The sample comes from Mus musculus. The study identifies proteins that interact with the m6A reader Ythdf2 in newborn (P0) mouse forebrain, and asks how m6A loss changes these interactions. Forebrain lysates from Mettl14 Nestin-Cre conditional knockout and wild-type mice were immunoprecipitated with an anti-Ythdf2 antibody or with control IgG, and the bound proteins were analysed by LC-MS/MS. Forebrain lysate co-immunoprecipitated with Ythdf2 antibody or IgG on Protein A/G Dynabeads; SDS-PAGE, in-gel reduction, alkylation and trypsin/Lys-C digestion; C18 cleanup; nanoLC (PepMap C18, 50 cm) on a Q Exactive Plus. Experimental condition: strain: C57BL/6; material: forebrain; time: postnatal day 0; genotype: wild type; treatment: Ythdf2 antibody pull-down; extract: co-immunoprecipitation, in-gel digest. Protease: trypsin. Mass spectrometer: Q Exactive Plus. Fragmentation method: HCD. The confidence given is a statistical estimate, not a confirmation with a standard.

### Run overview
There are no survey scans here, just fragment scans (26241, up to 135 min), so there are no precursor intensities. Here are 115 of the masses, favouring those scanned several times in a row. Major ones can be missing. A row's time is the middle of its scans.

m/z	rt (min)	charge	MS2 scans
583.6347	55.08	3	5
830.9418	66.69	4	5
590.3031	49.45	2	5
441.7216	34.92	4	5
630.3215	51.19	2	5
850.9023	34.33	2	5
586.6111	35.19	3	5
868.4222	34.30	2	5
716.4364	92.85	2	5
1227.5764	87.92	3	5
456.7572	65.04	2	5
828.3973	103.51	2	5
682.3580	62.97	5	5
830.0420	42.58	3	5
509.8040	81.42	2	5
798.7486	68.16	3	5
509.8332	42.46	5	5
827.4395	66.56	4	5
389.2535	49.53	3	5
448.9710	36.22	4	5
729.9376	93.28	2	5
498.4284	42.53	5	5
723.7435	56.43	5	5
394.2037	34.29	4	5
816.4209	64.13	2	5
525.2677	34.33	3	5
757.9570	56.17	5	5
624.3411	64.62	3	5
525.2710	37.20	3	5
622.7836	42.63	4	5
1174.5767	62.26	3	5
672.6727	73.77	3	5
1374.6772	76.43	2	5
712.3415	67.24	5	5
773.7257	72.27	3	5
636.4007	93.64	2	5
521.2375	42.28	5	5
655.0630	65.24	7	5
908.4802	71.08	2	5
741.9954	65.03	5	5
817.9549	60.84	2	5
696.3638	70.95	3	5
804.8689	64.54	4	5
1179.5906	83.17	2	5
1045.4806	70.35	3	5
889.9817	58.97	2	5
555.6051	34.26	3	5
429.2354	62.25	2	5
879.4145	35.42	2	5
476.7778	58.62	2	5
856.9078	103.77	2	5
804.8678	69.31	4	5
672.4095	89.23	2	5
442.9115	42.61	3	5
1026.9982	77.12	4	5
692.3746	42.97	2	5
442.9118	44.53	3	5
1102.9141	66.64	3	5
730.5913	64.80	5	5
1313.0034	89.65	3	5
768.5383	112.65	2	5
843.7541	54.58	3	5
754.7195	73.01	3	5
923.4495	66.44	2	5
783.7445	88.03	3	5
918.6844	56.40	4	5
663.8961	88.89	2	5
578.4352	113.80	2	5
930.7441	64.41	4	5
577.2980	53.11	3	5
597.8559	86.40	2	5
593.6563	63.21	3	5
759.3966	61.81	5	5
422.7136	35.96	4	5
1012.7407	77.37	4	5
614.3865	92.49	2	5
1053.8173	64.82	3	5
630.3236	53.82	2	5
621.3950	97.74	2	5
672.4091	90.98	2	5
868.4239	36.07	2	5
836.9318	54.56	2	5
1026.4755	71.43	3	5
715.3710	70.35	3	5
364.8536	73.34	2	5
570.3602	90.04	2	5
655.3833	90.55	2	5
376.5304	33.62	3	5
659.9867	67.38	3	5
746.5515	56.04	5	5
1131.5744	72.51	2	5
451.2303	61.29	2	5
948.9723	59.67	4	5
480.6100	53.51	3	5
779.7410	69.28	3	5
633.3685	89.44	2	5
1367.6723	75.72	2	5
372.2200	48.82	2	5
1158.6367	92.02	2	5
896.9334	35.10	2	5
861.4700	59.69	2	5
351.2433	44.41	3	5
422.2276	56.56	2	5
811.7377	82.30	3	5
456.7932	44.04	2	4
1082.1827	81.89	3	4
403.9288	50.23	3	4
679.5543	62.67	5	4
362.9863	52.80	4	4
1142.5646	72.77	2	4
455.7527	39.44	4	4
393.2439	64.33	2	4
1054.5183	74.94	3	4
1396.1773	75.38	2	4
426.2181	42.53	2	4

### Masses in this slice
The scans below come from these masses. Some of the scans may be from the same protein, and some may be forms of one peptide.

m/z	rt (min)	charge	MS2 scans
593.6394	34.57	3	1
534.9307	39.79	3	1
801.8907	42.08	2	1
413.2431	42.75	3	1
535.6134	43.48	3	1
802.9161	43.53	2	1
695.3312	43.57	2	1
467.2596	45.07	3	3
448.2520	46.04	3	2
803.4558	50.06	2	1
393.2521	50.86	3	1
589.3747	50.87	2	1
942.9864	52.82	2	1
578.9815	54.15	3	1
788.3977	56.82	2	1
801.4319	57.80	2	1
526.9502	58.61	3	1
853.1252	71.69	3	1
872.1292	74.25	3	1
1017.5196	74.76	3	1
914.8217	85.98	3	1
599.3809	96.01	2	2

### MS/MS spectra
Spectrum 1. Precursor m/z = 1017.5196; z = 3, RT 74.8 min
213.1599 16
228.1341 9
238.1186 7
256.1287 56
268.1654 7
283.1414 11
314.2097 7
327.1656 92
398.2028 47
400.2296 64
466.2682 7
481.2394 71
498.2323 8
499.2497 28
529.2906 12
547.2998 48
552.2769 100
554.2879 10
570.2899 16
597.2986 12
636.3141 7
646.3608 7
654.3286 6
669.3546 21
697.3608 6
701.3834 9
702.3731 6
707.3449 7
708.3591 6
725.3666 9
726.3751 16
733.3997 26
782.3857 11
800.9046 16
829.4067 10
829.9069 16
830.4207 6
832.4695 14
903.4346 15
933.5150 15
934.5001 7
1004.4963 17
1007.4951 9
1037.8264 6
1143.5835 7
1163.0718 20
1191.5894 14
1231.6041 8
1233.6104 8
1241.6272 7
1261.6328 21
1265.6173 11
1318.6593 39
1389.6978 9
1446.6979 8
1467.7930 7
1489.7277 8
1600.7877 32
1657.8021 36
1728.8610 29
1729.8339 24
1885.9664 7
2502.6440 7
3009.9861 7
Matched peaks: 400.2296: y4; 547.2998: y5 +F; 646.3608: y6 +V; 733.3997: y7 +S; 832.4695: y8 +V; 933.5150: y9 +T; 1261.6328: y12 +PC[+57.0215]A; 1318.6593: y13 +G; 1389.6978: y14 +A; 1446.6979: y15 +G; 1600.7877: y17 +PG; 800.9046: y17++; 1657.8021: y18 +G; 829.4067: y18++; 1728.8610: y19 +A; 1163.0718: y27++; 1191.5894: y28++ +G; 256.1287: b3 +[+42.0106]-AAA; 327.1656: b4 +A; 398.2028: b5 +A; 499.2497: b6 +T; 570.2899: b7 +A; 669.3546: b8 +V; 726.3751: b9 +G; 238.1186: b3-H2O; 481.2394: b6-H2O; 552.2769: b7-H2O; 708.3591: b9-H2O; 228.1341: a3; 283.1414: int(GPGA); 829.9069: y18++ isotope
Best candidate: [+42.0106]-AAAAATAVGPGAGSAGVAGPGGAGPC[+57.0215]ATVSVFPGAR
Est. probability: 0.90
Not ruled out: none
From: Histone-arginine methyltransferase CARM1 (Carm1, Q9WVG6)

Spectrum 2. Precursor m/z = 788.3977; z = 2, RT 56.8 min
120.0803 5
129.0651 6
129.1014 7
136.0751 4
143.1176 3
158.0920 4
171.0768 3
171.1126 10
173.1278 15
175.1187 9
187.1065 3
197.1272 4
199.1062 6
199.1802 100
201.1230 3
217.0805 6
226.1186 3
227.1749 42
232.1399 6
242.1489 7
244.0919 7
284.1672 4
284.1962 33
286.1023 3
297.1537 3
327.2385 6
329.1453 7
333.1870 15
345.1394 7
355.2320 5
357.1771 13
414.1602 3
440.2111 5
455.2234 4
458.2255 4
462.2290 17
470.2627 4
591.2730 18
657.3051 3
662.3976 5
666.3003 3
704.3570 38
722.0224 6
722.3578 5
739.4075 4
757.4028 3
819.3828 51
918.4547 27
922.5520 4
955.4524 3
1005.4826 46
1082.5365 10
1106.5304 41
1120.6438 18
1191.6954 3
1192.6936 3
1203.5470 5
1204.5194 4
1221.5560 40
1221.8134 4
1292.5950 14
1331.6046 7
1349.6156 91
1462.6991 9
Matched peaks: 175.1187: y1 +R; 232.1399: y2 +G; 333.1870: y3 +T; 462.2290: y4 +E; 591.2730: y5 +E; 704.3570: y6 +L; 819.3828: y7 +D; 918.4547: y8 +V; 1005.4826: y9 +S; 1106.5304: y10 +T; 1221.5560: y11 +D; 1292.5950: y12 +A; 1349.6156: y13 +G; 1462.6991: y14 +L; 227.1749: b2 +IL; 284.1962: b3 +G; 355.2320: b4 +A; 470.2627: b5 +D; 757.4028: b8 +TSV; 158.0920: y1-NH3; 1203.5470: y11-H2O; 1204.5194: y11-NH3; 1331.6046: y13-H2O; 666.3003: y13-H2O++; 199.1802: a2; 327.2385: a4; 129.0651: int(GA); 143.1176: int(LG-CO); 171.1126: int(LG); 187.1065: int(SV); 217.0805: int(DT); 242.1489: int(LGA); 244.0919: int(GAD); 345.1394: int(GADT); 357.1771: int(LGAD)
Best candidate: ILGADTSVDLEETGR
Est. probability: 0.99
Not ruled out: none
From: ATP synthase F(1) complex subunit alpha, mitochondrial (Atp5f1a, Q03265)

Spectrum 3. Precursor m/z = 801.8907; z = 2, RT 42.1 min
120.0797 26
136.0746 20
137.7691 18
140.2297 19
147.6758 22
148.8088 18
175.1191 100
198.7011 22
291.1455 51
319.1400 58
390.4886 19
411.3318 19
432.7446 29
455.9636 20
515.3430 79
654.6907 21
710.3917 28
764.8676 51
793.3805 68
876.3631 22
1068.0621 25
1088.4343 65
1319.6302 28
Matched peaks: 175.1191: y1 +R; 515.3430: y4 +LAR; 432.7446: y7++ +HPD; 319.1400: b2 +[+57.0215]-NF; 876.3631: b6; 1088.4343: b8 +PD; 710.3917: y6-NH3; 291.1455: a2; 793.3805: p-NH3++; 120.0797: F immonium; 136.0746: Y immonium
Best candidate: [+57.0215]-NFYQEHPDLARR
Est. probability: 0.35
Not ruled out: other, probability 0.65
From: Probable ATP-dependent RNA helicase DDX5 (Ddx5, Q61656), if the peptide is right

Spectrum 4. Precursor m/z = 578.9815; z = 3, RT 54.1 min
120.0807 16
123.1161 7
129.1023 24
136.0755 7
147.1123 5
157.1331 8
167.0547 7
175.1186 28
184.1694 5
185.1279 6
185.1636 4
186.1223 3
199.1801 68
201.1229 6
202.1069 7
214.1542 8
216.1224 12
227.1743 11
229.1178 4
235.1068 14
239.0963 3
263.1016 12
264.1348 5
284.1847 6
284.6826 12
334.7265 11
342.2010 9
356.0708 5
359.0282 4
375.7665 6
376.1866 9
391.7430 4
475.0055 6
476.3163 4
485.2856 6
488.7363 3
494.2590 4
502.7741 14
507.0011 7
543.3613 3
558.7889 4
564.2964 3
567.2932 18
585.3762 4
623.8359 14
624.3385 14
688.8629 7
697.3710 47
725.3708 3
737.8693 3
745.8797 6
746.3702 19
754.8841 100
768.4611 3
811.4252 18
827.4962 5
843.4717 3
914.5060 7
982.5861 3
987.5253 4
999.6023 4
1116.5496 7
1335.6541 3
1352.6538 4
Matched peaks: 175.1186: y1 +R; 502.7741: y8++; 567.2932: y9++ +E; 623.8359: y10++ +L; 697.3710: y11++ +F; 754.8841: y12++ +D; 811.4252: y13++ +I; 227.1743: b2 +LI; 342.2010: b3 +D; 494.2590: y8-NH3++; 1116.5496: y9-NH3; 688.8629: y11-NH3++; 745.8797: y12-H2O++; 746.3702: y12-NH3++; 199.1801: a2; 186.1223: int(GK); 201.1229: int(ID-CO); 229.1178: int(ID); 235.1068: int(DF-CO); 263.1016: int(DF); 376.1866: int(IDF); 120.0807: F immonium; 624.3385: y10++ isotope
Best candidate: LIDFLEC[+57.0215]GKTNLRR
Est. probability: 0.99
Not ruled out: none
From: Probable ATP-dependent RNA helicase DDX5 (Ddx5, Q61656)

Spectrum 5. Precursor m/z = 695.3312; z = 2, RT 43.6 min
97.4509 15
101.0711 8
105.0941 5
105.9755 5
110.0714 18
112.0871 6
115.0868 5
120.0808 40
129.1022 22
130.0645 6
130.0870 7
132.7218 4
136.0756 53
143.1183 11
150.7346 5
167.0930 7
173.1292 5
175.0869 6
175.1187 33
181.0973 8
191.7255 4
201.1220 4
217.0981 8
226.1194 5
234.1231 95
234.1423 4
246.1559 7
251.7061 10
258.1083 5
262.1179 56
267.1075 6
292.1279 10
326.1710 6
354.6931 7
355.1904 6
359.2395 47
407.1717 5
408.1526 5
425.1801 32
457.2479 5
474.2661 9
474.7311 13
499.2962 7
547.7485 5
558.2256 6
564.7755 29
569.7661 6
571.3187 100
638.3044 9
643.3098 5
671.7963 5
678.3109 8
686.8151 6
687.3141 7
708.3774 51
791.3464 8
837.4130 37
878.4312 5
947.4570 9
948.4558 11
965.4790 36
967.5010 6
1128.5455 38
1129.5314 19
Matched peaks: 175.1187: y1 +R; 246.1559: y2 +A; 359.2395: y3 +L; 474.2661: y4 +D; 571.3187: y5 +P; 708.3774: y6 +H; 354.6931: y6++; 837.4130: y7 +E; 965.4790: y8 +Q; 1128.5455: y9 +Y; 564.7755: y9++; 638.3044: y10++ +F; 262.1179: b2 +NF; 425.1801: b3 +Y; 948.4558: y8-NH3; 474.7311: y8-NH3++; 407.1717: b3-H2O; 408.1526: b3-NH3; 234.1231: a2; 686.8151: p-NH3++; 258.1083: int(QE); 267.1075: int(EH); 292.1279: int(YQ); 326.1710: int(PDL); 558.2256: int(YQEH); 101.0711: Q immonium; 110.0714: H immonium; 112.0871: R-NH3 immonium; 120.0808: F immonium; 136.0756: Y immonium; 687.3141: p-NH3++ isotope
Best candidate: NFYQEHPDLAR
Est. probability: 0.99
Not ruled out: none
From: Probable ATP-dependent RNA helicase DDX5 (Ddx5, Q61656)

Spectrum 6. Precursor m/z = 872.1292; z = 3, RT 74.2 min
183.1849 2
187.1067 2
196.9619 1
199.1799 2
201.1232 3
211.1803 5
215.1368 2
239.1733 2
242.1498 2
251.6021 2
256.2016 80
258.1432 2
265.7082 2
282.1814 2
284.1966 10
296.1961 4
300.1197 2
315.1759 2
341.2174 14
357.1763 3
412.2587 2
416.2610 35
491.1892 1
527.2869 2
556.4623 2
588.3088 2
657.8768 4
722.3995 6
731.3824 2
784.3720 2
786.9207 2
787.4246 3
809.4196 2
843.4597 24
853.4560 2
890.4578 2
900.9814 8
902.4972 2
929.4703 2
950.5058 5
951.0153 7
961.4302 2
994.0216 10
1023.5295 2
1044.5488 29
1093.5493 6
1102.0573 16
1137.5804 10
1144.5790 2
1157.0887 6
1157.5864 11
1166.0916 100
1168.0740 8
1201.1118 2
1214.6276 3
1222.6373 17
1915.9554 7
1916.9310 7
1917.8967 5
Matched peaks: 416.2610: y4; 588.3088: y6 +GD; 657.8768: y13++; 722.3995: y14++ +E; 786.9207: y15++ +E; 843.4597: y16++ +L; 900.9814: y17++ +D; 950.5058: y18++ +V; 994.0216: y19++ +S; 1044.5488: y20++ +T; 1102.0573: y21++ +D; 1137.5804: y22++ +A; 1166.0916: y23++ +G; 1222.6373: y24++ +L; 284.1966: b2 +[+57.0215]-IL; 341.2174: b3 +G; 412.2587: b4 +A; 527.2869: b5 +D; 1093.5493: y21-NH3++; 1157.0887: y23-H2O++; 1157.5864: y23-NH3++; 256.2016: a2; 187.1067: int(SV); 201.1232: int(LS); 242.1498: int(LGA); 258.1432: int(SIG); 315.1759: int(TGR); 357.1763: int(LGAD); 787.4246: y15++ isotope; 951.0153: y18++ isotope
Best candidate: [+57.0215]-ILGADTSVDLEETGRVLSIGDGIAR
Est. probability: 0.85
Not ruled out: other, probability 0.15
From: ATP synthase F(1) complex subunit alpha, mitochondrial (Atp5f1a, Q03265)

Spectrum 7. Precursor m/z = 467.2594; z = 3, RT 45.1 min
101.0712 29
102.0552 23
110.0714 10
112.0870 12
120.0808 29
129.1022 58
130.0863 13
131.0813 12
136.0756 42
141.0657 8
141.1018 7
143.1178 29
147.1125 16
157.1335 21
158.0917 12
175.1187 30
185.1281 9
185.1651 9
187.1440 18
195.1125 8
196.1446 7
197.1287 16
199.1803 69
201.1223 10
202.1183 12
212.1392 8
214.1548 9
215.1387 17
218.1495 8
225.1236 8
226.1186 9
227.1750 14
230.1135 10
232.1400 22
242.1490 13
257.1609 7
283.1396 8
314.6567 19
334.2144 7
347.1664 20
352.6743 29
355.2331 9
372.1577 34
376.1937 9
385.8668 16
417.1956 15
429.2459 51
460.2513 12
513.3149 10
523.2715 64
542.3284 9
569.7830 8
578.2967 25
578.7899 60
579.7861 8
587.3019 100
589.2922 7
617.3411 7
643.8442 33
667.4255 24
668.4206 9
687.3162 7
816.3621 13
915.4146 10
Matched peaks: 175.1187: y1 +R; 232.1400: y2 +G; 376.1937: y4 +GS; 352.6743: y6++ +D[+57.0215]R; 417.1956: y7++ +E; 523.2715: y9++ +LV; 587.3019: y10++ +Q; 643.8442: y11++ +L; 227.1750: b2 +LL; 355.2331: b3 +Q; 158.0917: y1-NH3; 687.3162: y6-NH3; 816.3621: y7-NH3; 578.2967: y10-H2O++; 578.7899: y10-NH3++; 199.1803: a2; 214.1548: int(LQ-CO); 242.1490: int(LQ); 101.0712: Q immonium; 102.0552: E immonium; 112.0870: R-NH3 immonium
Best candidate: LLQLVED[+57.0215]RGSGR
Est. probability: 0.70
Not ruled out: other, probability 0.30
From: Probable ATP-dependent RNA helicase DDX5 (Ddx5, Q61656), if the peptide is right

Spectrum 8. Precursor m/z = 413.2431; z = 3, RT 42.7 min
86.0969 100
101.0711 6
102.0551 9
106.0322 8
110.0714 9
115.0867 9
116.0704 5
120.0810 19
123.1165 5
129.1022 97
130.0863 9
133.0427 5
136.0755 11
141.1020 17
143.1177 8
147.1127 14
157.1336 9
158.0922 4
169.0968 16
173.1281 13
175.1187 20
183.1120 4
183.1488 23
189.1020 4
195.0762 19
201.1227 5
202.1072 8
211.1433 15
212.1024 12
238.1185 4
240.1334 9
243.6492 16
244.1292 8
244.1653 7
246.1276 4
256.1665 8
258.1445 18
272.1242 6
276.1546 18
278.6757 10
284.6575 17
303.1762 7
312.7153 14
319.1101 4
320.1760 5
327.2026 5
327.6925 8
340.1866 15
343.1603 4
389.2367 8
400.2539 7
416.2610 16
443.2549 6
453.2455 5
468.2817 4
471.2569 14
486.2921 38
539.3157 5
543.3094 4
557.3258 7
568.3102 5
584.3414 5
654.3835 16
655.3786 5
Matched peaks: 147.1127: y1 +K; 244.1653: y2 +P; 486.2921: y4 +EI; 243.6492: y4++; 543.3094: y5 +G; 129.1022: y1-H2O; 130.0863: y1-NH3; 468.2817: y4-H2O; 143.1177: a2; 258.1445: a3; 340.1866: int(EIP); 86.0969: L/I immonium; 102.0551: E immonium
Best candidate: IGDLKPAGEIPK
Est. probability: 0.60
Not ruled out: PIGPEQVKLEK, probability 0.10; other, probability 0.30
Another sequence also explains some of the peaks.
From: Protein DENND6A (Dennd6a, Q8BH65), if the peptide is right

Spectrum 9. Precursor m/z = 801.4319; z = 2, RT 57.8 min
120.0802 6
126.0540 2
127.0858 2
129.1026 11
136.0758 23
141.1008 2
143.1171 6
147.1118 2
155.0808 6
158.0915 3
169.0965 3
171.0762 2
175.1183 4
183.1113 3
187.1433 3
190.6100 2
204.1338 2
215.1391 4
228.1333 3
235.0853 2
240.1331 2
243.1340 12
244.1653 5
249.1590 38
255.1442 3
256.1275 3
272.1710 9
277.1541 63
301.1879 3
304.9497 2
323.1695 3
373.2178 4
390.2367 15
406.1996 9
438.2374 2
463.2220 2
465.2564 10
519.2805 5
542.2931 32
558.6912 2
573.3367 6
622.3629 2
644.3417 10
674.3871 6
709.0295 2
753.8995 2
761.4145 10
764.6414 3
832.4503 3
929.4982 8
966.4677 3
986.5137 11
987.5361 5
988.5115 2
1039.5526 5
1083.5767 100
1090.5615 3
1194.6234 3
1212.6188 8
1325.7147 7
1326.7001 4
Matched peaks: 175.1183: y1 +R; 272.1710: y2 +P; 373.2178: y3 +T; 573.3367: y5 +SL; 674.3871: y6 +T; 761.4145: y7 +S; 832.4503: y8 +A; 929.4982: y9 +P; 465.2564: y9++; 986.5137: y10 +G; 1083.5767: y11 +P; 542.2931: y11++; 1212.6188: y12 +E; 1325.7147: y13 +L; 277.1541: b2 +IY; 390.2367: b3 +L; 519.2805: b4 +E; 158.0915: y1-NH3; 255.1442: y2-NH3; 1194.6234: y12-H2O; 249.1590: a2; 127.0858: int(PG-CO); 141.1008: int(PA-CO); 155.0808: int(PG); 169.0965: int(PA); 187.1433: int(LT-CO); 215.1391: int(LT); 243.1340: int(LE); 256.1275: int(PAS); 323.1695: int(PGPA); 406.1996: int(YLE); 136.0758: Y immonium
Best candidate: IYLEPGPASTSLTPR
Est. probability: 0.99
Not ruled out: none
From: B-cell lymphoma/leukemia 11B (Bcl11b, Q99PV8)

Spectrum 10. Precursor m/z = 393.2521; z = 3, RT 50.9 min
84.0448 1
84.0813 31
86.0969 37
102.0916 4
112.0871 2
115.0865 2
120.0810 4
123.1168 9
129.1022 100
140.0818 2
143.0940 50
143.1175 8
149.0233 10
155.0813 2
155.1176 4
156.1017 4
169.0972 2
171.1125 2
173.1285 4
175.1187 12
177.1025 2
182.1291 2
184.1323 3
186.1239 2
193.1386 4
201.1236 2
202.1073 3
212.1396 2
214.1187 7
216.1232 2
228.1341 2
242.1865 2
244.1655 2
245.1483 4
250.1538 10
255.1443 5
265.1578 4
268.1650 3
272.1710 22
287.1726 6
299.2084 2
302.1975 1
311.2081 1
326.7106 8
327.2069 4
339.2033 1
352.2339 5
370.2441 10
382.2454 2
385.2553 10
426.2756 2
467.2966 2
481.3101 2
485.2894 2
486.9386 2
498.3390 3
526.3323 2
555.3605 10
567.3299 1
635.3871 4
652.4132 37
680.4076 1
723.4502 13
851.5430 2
Matched peaks: 175.1187: y1 +R; 272.1710: y2 +P; 385.2553: y3 +I; 498.3390: y4 +I; 555.3605: y5 +G; 652.4132: y6 +P; 326.7106: y6++; 723.4502: y7 +A; 851.5430: y8 +K; 426.2756: y8++; 214.1187: b2 +[+57.0215]-VG; 526.3323: b5 +LKA; 680.4076: b7 +PG; 255.1443: y2-NH3; 481.3101: y4-NH3; 635.3871: y6-NH3; 129.1022: a1; 186.1239: a2; 299.2084: a3; 143.1175: int(GL-CO); 155.0813: int(PG); 169.0972: int(AP); 171.1125: int(GL); 242.1865: int(LK); 268.1650: int(PGI); 339.2033: int(APGI); 370.2441: int(GLKA); 84.0813: K-NH3 immonium; 86.0969: L/I immonium; 112.0871: R-NH3 immonium
Best candidate: [+57.0215]-VGLKAPGIIPR
Est. probability: 0.70
Not ruled out: other, probability 0.30
From: ATP synthase F(1) complex subunit alpha, mitochondrial (Atp5f1a, Q03265), if the peptide is right

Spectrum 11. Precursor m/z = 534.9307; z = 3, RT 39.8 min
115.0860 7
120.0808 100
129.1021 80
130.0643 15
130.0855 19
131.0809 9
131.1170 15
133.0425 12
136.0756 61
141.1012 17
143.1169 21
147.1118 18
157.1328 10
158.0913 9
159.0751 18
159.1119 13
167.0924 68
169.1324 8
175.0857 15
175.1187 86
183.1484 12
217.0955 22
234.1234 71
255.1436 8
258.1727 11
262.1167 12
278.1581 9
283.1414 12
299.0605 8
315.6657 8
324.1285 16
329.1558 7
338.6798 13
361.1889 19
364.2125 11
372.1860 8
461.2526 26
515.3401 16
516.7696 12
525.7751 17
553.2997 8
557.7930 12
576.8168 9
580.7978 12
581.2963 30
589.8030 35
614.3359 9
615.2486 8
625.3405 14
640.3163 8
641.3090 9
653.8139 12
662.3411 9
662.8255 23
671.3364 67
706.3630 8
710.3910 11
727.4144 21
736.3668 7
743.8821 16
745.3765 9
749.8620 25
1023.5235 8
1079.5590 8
Relative to scan 5, this peptide measures about 213.12 Da heavier. Recurring here: that scan's b2 and y1. Moved by the same mass, divided by the ion's charge: that scan's y6++ to 461.2526 (y7++ here), y9++ to 671.3364 (y10++ here).
Matched peaks: 175.1187: y1 +R; 515.3401: y4 +LAR; 258.1727: y4++; 727.4144: y6 +PD; 364.2125: y6++; 461.2526: y7++ +H[+57.0215]; 525.7751: y8++ +E; 589.8030: y9++ +Q; 671.3364: y10++ +Y; 262.1167: b2 +NF; 158.0913: y1-NH3; 710.3910: y6-NH3; 516.7696: y8-H2O++; 580.7978: y9-H2O++; 581.2963: y9-NH3++; 662.8255: y10-NH3++; 234.1234: a2; 324.1285: int(EH[+57.0215]); 615.2486: int(YQEH[+57.0215]); 120.0808: F immonium; 136.0756: Y immonium
Best candidate: NFYQEH[+57.0215]PDLARR
Est. probability: 0.75
Not ruled out: other, probability 0.25
From: Probable ATP-dependent RNA helicase DDX5 (Ddx5, Q61656), if the peptide is right

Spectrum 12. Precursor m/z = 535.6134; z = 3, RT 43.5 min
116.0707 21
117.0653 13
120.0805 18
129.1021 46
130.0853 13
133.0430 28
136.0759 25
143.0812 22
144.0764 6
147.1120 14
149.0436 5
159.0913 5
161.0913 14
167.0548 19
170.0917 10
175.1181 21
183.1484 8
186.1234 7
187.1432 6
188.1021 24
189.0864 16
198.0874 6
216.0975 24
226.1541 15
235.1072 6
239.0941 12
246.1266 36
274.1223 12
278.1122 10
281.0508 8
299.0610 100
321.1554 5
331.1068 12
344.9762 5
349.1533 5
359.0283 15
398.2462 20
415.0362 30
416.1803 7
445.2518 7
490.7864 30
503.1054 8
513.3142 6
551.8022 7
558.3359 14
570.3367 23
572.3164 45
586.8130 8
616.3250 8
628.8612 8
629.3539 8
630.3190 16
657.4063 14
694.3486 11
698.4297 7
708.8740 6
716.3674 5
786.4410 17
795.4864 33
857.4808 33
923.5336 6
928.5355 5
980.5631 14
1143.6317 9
Matched peaks: 175.1181: y1 +R; 513.3142: y4 +PQI; 570.3367: y5 +G; 698.4297: y6 +K; 795.4864: y7 +P; 398.2462: y7++; 923.5336: y9 +GA; 980.5631: y10 +G; 490.7864: y10++; 1143.6317: y11 +Y; 572.3164: y11++; 628.8612: y12++ +I; 708.8740: y13++ +C[+57.0215]; 189.0864: b2 +ST; 331.1068: b3-H2O; 161.0913: a2; 278.1122: int(YGG); 349.1533: int(YGGA); 133.0430: C(cam) immonium; 136.0759: Y immonium
Best candidate: STC[+57.0215]IYGGAPKGPQIR
Est. probability: 0.99
Not ruled out: none
From: Probable ATP-dependent RNA helicase DDX5 (Ddx5, Q61656) (or a close relative)

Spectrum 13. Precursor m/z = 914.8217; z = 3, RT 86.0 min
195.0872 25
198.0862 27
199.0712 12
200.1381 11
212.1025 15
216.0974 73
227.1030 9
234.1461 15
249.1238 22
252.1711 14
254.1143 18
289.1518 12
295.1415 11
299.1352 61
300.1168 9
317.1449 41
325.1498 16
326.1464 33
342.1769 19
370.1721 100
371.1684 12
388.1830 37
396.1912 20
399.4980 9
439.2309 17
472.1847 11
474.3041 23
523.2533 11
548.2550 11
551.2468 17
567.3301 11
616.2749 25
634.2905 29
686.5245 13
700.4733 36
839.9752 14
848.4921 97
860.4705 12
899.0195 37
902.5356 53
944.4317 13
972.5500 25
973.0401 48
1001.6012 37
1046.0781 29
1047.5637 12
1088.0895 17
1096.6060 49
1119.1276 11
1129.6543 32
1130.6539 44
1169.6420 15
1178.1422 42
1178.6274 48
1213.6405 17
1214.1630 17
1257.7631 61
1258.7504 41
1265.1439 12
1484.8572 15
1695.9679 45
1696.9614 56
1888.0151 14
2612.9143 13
Matched peaks: 474.3041: y4; 700.4733: y6 +LI; 902.5356: y8 +SD; 1001.6012: y9 +V; 1129.6543: y10 +Q; 1257.7631: y11 +K; 1484.8572: y13 +NI; 1695.9679: y15 +PN; 848.4921: y15++; 899.0195: y16++ +T; 972.5500: y17++ +F; 1046.0781: y18++ +F; 1096.6060: y19++ +T; 1178.1422: y20++ +Y; 1213.6405: y21++ +A; 216.0974: b2 +[+57.0215]-TG; 317.1449: b3 +T; 388.1830: b4 +A; 551.2468: b5 +Y; 839.9752: y15-NH3++; 1088.0895: y19-NH3++; 1169.6420: y20-NH3++; 198.0862: b2-H2O; 299.1352: b3-H2O; 370.1721: b4-H2O; 634.2905: b6-H2O; 289.1518: a3; 523.2533: a5; 212.1025: int(PN); 249.1238: int(TF); 326.1464: int(PNN); 342.1769: int(NNI); 396.1912: int(TFF); 439.2309: int(PNNI); 1130.6539: y10 isotope; 1696.9614: y15 isotope
Best candidate: [+57.0215]-TGTAYTFFTPNNIKQVSDLISVLR
Est. probability: 0.75
Not ruled out: other, probability 0.25
From: Probable ATP-dependent RNA helicase DDX5 (Ddx5, Q61656), if the peptide is right

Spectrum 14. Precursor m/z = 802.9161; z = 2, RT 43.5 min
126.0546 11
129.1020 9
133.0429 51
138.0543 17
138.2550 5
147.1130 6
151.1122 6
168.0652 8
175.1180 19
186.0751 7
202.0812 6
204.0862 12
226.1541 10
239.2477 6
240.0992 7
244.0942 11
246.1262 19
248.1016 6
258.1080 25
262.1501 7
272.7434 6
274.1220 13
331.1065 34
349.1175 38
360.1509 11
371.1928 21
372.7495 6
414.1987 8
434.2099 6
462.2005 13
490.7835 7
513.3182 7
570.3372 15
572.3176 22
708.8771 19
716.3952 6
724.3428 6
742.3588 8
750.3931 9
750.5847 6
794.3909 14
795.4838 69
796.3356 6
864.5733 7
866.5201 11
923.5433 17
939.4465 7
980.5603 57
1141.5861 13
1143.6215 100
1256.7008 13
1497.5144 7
Same neutral mass as scan 12, at another charge and at about the same time. Recurring here: scan 12's y5, y7, y9, y10, y10++, y11, y11++ and y13++.
Matched peaks: 175.1180: y1 +R; 513.3182: y4 +PQI; 570.3372: y5 +G; 795.4838: y7 +PK; 866.5201: y8 +A; 923.5433: y9 +G; 980.5603: y10 +G; 490.7835: y10++; 1143.6215: y11 +Y; 572.3176: y11++; 1256.7008: y12 +I; 708.8771: y13++ +C[+57.0215]; 349.1175: b3 +STC[+57.0215]; 462.2005: b4 +I; 750.3931: y14-H2O++; 331.1065: b3-H2O; 434.2099: a4; 794.3909: p-NH3++; 226.1541: int(PK); 246.1262: int(C[+57.0215]I-CO); 274.1220: int(C[+57.0215]I); 133.0429: C(cam) immonium
Best candidate: STC[+57.0215]IYGGAPKGPQIR
Est. probability: 0.99
Not ruled out: none
From: Probable ATP-dependent RNA helicase DDX5 (Ddx5, Q61656) (or a close relative)

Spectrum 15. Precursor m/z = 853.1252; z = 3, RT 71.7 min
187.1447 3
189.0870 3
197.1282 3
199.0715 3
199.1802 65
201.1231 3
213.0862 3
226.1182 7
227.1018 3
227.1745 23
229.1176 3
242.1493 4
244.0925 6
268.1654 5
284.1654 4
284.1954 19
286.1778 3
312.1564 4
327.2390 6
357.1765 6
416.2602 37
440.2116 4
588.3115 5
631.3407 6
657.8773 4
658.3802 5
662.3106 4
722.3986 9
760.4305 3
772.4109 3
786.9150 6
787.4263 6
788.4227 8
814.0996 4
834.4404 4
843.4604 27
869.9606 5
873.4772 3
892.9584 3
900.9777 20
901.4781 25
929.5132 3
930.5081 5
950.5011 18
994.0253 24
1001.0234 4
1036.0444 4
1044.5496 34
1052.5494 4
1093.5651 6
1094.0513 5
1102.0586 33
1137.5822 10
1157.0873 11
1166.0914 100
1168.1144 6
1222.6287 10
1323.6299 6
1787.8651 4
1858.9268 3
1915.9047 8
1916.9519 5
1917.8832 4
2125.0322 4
Relative to scan 6, the neutral mass is about 57.01 Da lighter. Recurring here: scan 6's y17++, y18++, y19++, y20++, y21++, y22++, y23++ and y24++.
Matched peaks: 416.2602: y4; 588.3115: y6 +GD; 788.4227: y8 +SI; 657.8773: y13++; 722.3986: y14++ +E; 786.9150: y15++ +E; 843.4604: y16++ +L; 900.9777: y17++ +D; 950.5011: y18++ +V; 994.0253: y19++ +S; 1044.5496: y20++ +T; 1102.0586: y21++ +D; 1137.5822: y22++ +A; 1166.0914: y23++ +G; 1222.6287: y24++ +L; 227.1745: b2 +IL; 284.1954: b3 +G; 1036.0444: y20-NH3++; 1157.0873: y23-H2O++; 199.1802: a2; 189.0870: int(TS); 201.1231: int(LS); 229.1176: int(DL); 242.1493: int(LGA); 244.0925: int(GAD); 357.1765: int(LGAD); 658.3802: y13++ isotope; 901.4781: y17++ isotope
Best candidate: ILGADTSVDLEETGRVLSIGDGIAR
Est. probability: 0.99
Not ruled out: none
From: ATP synthase F(1) complex subunit alpha, mitochondrial (Atp5f1a, Q03265)

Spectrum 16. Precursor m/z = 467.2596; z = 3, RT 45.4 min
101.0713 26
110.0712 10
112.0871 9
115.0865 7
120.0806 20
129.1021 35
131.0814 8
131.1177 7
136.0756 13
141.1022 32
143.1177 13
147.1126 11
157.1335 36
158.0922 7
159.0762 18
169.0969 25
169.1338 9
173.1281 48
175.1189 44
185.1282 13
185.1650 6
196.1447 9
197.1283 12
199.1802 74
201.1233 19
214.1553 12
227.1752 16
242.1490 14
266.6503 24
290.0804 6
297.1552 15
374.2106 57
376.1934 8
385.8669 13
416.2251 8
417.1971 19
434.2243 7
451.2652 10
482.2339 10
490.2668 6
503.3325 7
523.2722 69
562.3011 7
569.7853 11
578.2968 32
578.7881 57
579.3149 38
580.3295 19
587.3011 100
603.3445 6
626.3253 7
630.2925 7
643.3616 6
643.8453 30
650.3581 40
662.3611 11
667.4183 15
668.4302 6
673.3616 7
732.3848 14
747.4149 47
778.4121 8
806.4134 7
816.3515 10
Matched peaks: 175.1189: y1 +R; 376.1934: y4 +GSG; 266.6503: y5++ +R; 417.1971: y7++ +E[+57.0215]D; 523.2722: y9++ +LV; 587.3011: y10++ +Q; 643.8453: y11++ +L; 227.1752: b2 +LL; 158.0922: y1-NH3; 630.2925: y6-NH3; 816.3515: y7-NH3; 578.2968: y10-H2O++; 578.7881: y10-NH3++; 199.1802: a2; 101.0713: Q immonium; 112.0871: R-NH3 immonium
Best candidate: LLQLVE[+57.0215]DRGSGR
Est. probability: 0.60
Not ruled out: LLQLVED[+57.0215]RGSGR, probability 0.10; other, probability 0.30
These differ only in where the modification sits.
From: Probable ATP-dependent RNA helicase DDX5 (Ddx5, Q61656), if the peptide is right

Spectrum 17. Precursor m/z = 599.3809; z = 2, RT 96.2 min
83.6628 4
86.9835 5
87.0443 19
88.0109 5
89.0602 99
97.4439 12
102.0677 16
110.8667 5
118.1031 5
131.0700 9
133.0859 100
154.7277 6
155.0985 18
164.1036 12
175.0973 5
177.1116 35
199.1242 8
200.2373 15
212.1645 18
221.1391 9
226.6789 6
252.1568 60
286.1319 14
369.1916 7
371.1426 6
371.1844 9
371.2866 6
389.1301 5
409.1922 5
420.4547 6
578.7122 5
Matched peaks: none made
Best candidate: unknown

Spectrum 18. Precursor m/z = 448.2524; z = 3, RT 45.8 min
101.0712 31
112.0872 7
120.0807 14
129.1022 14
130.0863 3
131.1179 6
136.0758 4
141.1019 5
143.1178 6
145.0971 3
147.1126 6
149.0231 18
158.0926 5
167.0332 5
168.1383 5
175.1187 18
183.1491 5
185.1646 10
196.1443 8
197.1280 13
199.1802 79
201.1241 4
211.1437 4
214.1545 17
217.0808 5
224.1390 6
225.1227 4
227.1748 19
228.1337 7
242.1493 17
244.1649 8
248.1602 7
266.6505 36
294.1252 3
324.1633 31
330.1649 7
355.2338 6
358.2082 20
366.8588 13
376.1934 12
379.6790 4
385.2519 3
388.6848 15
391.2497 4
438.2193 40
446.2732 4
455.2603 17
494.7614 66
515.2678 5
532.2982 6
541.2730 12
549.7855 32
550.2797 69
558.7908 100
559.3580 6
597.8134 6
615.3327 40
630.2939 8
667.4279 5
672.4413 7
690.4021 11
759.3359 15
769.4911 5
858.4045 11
Matched peaks: 175.1187: y1 +R; 376.1934: y4 +GSG; 532.2982: y5 +R; 266.6505: y5++; 324.1633: y6++ +D; 388.6848: y7++ +E; 438.2193: y8++ +V; 494.7614: y9++ +L; 558.7908: y10++ +Q; 615.3327: y11++ +L; 227.1748: b2 +LL; 355.2338: b3 +Q; 158.0926: y1-NH3; 515.2678: y5-NH3; 630.2939: y6-NH3; 759.3359: y7-NH3; 379.6790: y7-H2O++; 858.4045: y8-NH3; 549.7855: y10-H2O++; 550.2797: y10-NH3++; 199.1802: a2; 214.1545: int(LQ-CO); 242.1493: int(LQ); 101.0712: Q immonium; 112.0872: R-NH3 immonium
Best candidate: LLQLVEDRGSGR
Est. probability: 0.99
Not ruled out: none
From: Probable ATP-dependent RNA helicase DDX5 (Ddx5, Q61656)

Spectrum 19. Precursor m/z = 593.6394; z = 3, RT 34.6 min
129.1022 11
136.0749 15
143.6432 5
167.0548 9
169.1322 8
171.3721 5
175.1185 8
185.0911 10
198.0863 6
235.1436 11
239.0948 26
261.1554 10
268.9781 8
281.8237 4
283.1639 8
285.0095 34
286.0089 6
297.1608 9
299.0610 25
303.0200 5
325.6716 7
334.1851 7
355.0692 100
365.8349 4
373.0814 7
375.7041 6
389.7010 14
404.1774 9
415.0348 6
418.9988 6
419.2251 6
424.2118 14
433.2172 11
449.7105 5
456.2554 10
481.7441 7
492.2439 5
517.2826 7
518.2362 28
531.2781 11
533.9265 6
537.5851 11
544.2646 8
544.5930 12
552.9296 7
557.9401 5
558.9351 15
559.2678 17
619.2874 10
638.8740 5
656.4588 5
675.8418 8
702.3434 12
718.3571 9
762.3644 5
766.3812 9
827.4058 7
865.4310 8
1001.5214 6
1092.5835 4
Matched peaks: 261.1554: y2 +NK; 518.2362: y4 +PC[+57.0215]; 619.2874: y5 +T; 718.3571: y6 +V; 456.2554: b3 +[+57.0215]-REL; 297.1608: b4++ +H; 325.6716: b5++ +G; 389.7010: b6++ +Q; 865.4310: b7 +S; 433.2172: b7++; 481.7441: b8++ +P; 531.2781: b9++ +V; 129.1022: y1-H2O; 424.2118: b7-H2O++
Best candidate: [+57.0215]-RELHGQSPVVTPC[+57.0215]NK
Est. probability: 0.40
Not ruled out: RE[+57.0215]LHGQSPVVTPC[+57.0215]NK, probability 0.25; other, probability 0.35
These differ only in where the modification sits.
From: Cleavage and polyadenylation specificity factor subunit 6 (Cpsf6, Q6NVF9), if the peptide is right

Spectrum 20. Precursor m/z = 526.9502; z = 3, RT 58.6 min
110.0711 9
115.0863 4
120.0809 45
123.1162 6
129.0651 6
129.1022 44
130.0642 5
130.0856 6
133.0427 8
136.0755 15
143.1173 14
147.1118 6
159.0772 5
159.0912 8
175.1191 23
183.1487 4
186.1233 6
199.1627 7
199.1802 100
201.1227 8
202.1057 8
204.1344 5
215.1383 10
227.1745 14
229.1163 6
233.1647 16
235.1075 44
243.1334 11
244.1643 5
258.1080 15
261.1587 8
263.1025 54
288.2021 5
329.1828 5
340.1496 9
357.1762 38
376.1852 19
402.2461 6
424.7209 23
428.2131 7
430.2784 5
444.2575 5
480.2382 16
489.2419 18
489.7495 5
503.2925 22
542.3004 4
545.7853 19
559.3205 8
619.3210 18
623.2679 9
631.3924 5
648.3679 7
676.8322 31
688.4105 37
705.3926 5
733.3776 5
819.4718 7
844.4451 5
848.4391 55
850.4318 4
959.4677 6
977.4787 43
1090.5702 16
Compared with scan 4, the neutral mass is about 156.09 Da lighter. The peaks in common include scan 4's b2 and y1. Shifted by that mass, divided by the ion's charge: that scan's y8++ to 424.7209 (y7++ here), y9++ to 489.2419 (y8++ here), y10++ to 545.7853 (y9++ here), y11++ to 619.3210 (y10++ here), y12++ to 676.8322 (y11++ here).
Matched peaks: 175.1191: y1 +R; 288.2021: y2 +L; 402.2461: y3 +N; 503.2925: y4 +T; 631.3924: y5 +K; 688.4105: y6 +G; 848.4391: y7 +C[+57.0215]; 424.7209: y7++; 977.4787: y8 +E; 489.2419: y8++; 1090.5702: y9 +L; 545.7853: y9++; 619.3210: y10++ +F; 676.8322: y11++ +D; 733.3776: y12++ +I; 227.1745: b2 +LI; 959.4677: y8-H2O; 480.2382: y8-H2O++; 199.1802: a2; 186.1233: int(GK); 201.1227: int(ID-CO); 215.1383: int(LE-CO); 229.1163: int(ID); 233.1647: int(FL-CO); 235.1075: int(DF-CO); 243.1334: int(LE); 261.1587: int(FL); 263.1025: int(DF); 329.1828: int(TNL); 376.1852: int(IDF); 120.0809: F immonium; 133.0427: C(cam) immonium
Best candidate: LIDFLEC[+57.0215]GKTNLR
Est. probability: 0.99
Not ruled out: none
From: Probable ATP-dependent RNA helicase DDX5 (Ddx5, Q61656)

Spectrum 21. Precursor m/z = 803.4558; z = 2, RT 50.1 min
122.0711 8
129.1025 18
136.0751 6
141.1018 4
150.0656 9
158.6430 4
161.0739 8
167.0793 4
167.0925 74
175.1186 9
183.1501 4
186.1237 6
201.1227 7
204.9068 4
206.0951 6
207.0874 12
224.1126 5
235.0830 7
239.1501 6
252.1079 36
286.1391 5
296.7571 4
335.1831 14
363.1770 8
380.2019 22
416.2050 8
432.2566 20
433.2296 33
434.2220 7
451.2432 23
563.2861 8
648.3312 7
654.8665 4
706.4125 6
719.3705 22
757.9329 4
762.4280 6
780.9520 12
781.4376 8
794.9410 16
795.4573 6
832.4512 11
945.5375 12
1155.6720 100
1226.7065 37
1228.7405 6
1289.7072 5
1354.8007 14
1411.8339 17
Matched peaks: 175.1186: y1 +R; 432.2566: y4 +VAS; 648.3312: y6 +TD; 719.3705: y7 +A; 832.4512: y8 +I; 945.5375: y9 +L; 1155.6720: y11 +PI; 1226.7065: y12 +A; 1354.8007: y13 +K; 1411.8339: y14 +G; 706.4125: y14++; 252.1079: b2 +[+57.0215]-HG; 380.2019: b3 +K; 451.2432: b4 +A; 363.1770: b3-NH3; 433.2296: b4-H2O; 167.0925: a1; 224.1126: a2; 794.9410: p-NH3++; 186.1237: int(GK); 286.1391: int(DVA)
Best candidate: [+57.0215]-HGKAPILIATDVASR
Est. probability: 0.65
Not ruled out: H[+57.0215]GKAPILIATDVASR, probability 0.25
These differ only in where the modification sits.
From: Probable ATP-dependent RNA helicase DDX5 (Ddx5, Q61656)

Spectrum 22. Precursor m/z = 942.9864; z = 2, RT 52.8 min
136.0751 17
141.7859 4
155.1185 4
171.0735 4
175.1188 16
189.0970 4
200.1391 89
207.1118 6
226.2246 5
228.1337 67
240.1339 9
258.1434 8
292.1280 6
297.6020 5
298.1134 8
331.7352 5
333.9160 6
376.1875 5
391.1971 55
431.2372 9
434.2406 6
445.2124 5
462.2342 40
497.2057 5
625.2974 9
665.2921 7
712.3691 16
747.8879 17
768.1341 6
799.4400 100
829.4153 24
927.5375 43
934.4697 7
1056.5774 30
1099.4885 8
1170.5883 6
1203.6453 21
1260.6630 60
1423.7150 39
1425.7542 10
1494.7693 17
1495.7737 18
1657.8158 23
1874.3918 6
Matched peaks: 175.1188: y1 +R; 1423.7150: y11; 712.3691: y11++; 1494.7693: y12 +A; 747.8879: y12++; 1657.8158: y13 +Y; 829.4153: y13++; 228.1337: b2 +LN; 391.1971: b3 +Y; 462.2342: b4 +A; 445.2124: b4-NH3; 200.1391: a2; 434.2406: a4; 934.4697: p-NH3++; 240.1339: int(KE-H2O); 258.1434: int(KE); 136.0751: Y immonium; 1495.7737: y12 isotope
Best candidate: LNYAENLLRHKENDR
Est. probability: 0.90
Not ruled out: none
From: Acetoacetyl-CoA synthetase (Aacs, Q9D2R0)

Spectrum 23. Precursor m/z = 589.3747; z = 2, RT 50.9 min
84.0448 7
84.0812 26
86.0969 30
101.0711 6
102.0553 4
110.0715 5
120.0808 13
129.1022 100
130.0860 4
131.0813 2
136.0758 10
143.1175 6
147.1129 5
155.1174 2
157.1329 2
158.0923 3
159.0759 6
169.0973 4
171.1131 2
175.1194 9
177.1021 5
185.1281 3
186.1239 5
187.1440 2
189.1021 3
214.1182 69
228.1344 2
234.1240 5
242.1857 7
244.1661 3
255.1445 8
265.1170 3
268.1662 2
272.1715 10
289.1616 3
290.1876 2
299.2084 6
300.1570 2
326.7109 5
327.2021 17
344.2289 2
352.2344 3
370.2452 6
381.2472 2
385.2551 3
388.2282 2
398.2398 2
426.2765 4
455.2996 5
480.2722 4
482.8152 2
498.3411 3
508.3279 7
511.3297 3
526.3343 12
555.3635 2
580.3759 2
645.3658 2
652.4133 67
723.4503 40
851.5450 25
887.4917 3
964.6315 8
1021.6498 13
Matched peaks: 175.1194: y1 +R; 272.1715: y2 +P; 385.2551: y3 +I; 498.3411: y4 +I; 555.3635: y5 +G; 652.4133: y6 +P; 326.7109: y6++; 723.4503: y7 +A; 851.5450: y8 +K; 426.2765: y8++; 964.6315: y9 +L; 482.8152: y9++; 1021.6498: y10 +G; 511.3297: y10++; 214.1182: b2 +[+57.0215]-VG; 327.2021: b3 +L; 455.2996: b4 +K; 526.3343: b5 +A; 158.0923: y1-NH3; 255.1445: y2-NH3; 508.3279: b5-H2O; 129.1022: a1; 186.1239: a2; 299.2084: a3; 143.1175: int(GL-CO); 169.0973: int(AP); 171.1131: int(GL); 242.1857: int(LK); 268.1662: int(PGI); 370.2452: int(GLKA); 381.2472: int(PGII); 84.0812: K-NH3 immonium; 86.0969: L/I immonium
Best candidate: [+57.0215]-VGLKAPGIIPR
Est. probability: 0.90
Not ruled out: none
From: ATP synthase F(1) complex subunit alpha, mitochondrial (Atp5f1a, Q03265)

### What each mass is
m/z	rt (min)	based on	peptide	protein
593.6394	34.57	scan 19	[+57.0215]-RELHGQSPVVTPC[+57.0215]NK (only a guess)	Cpsf6, if the peptide is right
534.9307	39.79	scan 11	NFYQEH[+57.0215]PDLARR (uncertain)	Ddx5, if the peptide is right
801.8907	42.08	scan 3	[+57.0215]-NFYQEHPDLARR (only a guess)	Ddx5, if the peptide is right
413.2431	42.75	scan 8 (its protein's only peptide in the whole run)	IGDLKPAGEIPK (uncertain)	Dennd6a, if the peptide is right (rests on one peptide)
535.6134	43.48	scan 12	STC[+57.0215]IYGGAPKGPQIR	Ddx5 (or a close relative)
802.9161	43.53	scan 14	STC[+57.0215]IYGGAPKGPQIR	Ddx5 (or a close relative)
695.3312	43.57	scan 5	NFYQEHPDLAR	Ddx5
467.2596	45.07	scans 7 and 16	LLQLVED[+57.0215]RGSGR (uncertain)	Ddx5, if the peptide is right
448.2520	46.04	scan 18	LLQLVEDRGSGR	Ddx5
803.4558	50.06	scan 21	[+57.0215]-HGKAPILIATDVASR (site uncertain)	Ddx5
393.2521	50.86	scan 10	[+57.0215]-VGLKAPGIIPR (uncertain)	Atp5f1a, if the peptide is right
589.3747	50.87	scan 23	[+57.0215]-VGLKAPGIIPR	Atp5f1a
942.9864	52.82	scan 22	LNYAENLLRHKENDR	Aacs
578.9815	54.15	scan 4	LIDFLEC[+57.0215]GKTNLRR	Ddx5
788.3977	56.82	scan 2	ILGADTSVDLEETGR	Atp5f1a
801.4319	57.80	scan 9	IYLEPGPASTSLTPR	Bcl11b
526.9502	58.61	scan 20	LIDFLEC[+57.0215]GKTNLR	Ddx5
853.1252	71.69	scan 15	ILGADTSVDLEETGRVLSIGDGIAR	Atp5f1a
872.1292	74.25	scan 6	[+57.0215]-ILGADTSVDLEETGRVLSIGDGIAR	Atp5f1a
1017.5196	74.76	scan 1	[+42.0106]-AAAAATAVGPGAGSAGVAGPGGAGPC[+57.0215]ATVSVFPGAR	Carm1
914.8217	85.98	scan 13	[+57.0215]-TGTAYTFFTPNNIKQVSDLISVLR (uncertain)	Ddx5, if the peptide is right
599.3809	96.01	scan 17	unassigned	-

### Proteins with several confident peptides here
- Scans 2, 6, 15 and 23: 3 peptides of ATP synthase F(1) complex subunit alpha, mitochondrial (Atp5f1a, Q03265). These scans cover residues 59-83 and 172-182 of its 553 residues. Scan 10 may belong here too.
- Scans 4, 5, 12, 14, 18, 20 and 21: 6 peptides of Probable ATP-dependent RNA helicase DDX5 (Ddx5, Q61656). These scans cover residues 57-67, 198-212, 228-241, 389-403 and 471-482 of its 614 residues. 1 of the peptides could also come from a close relative. Scans 3, 7, 11, 13 and 16 may belong here too.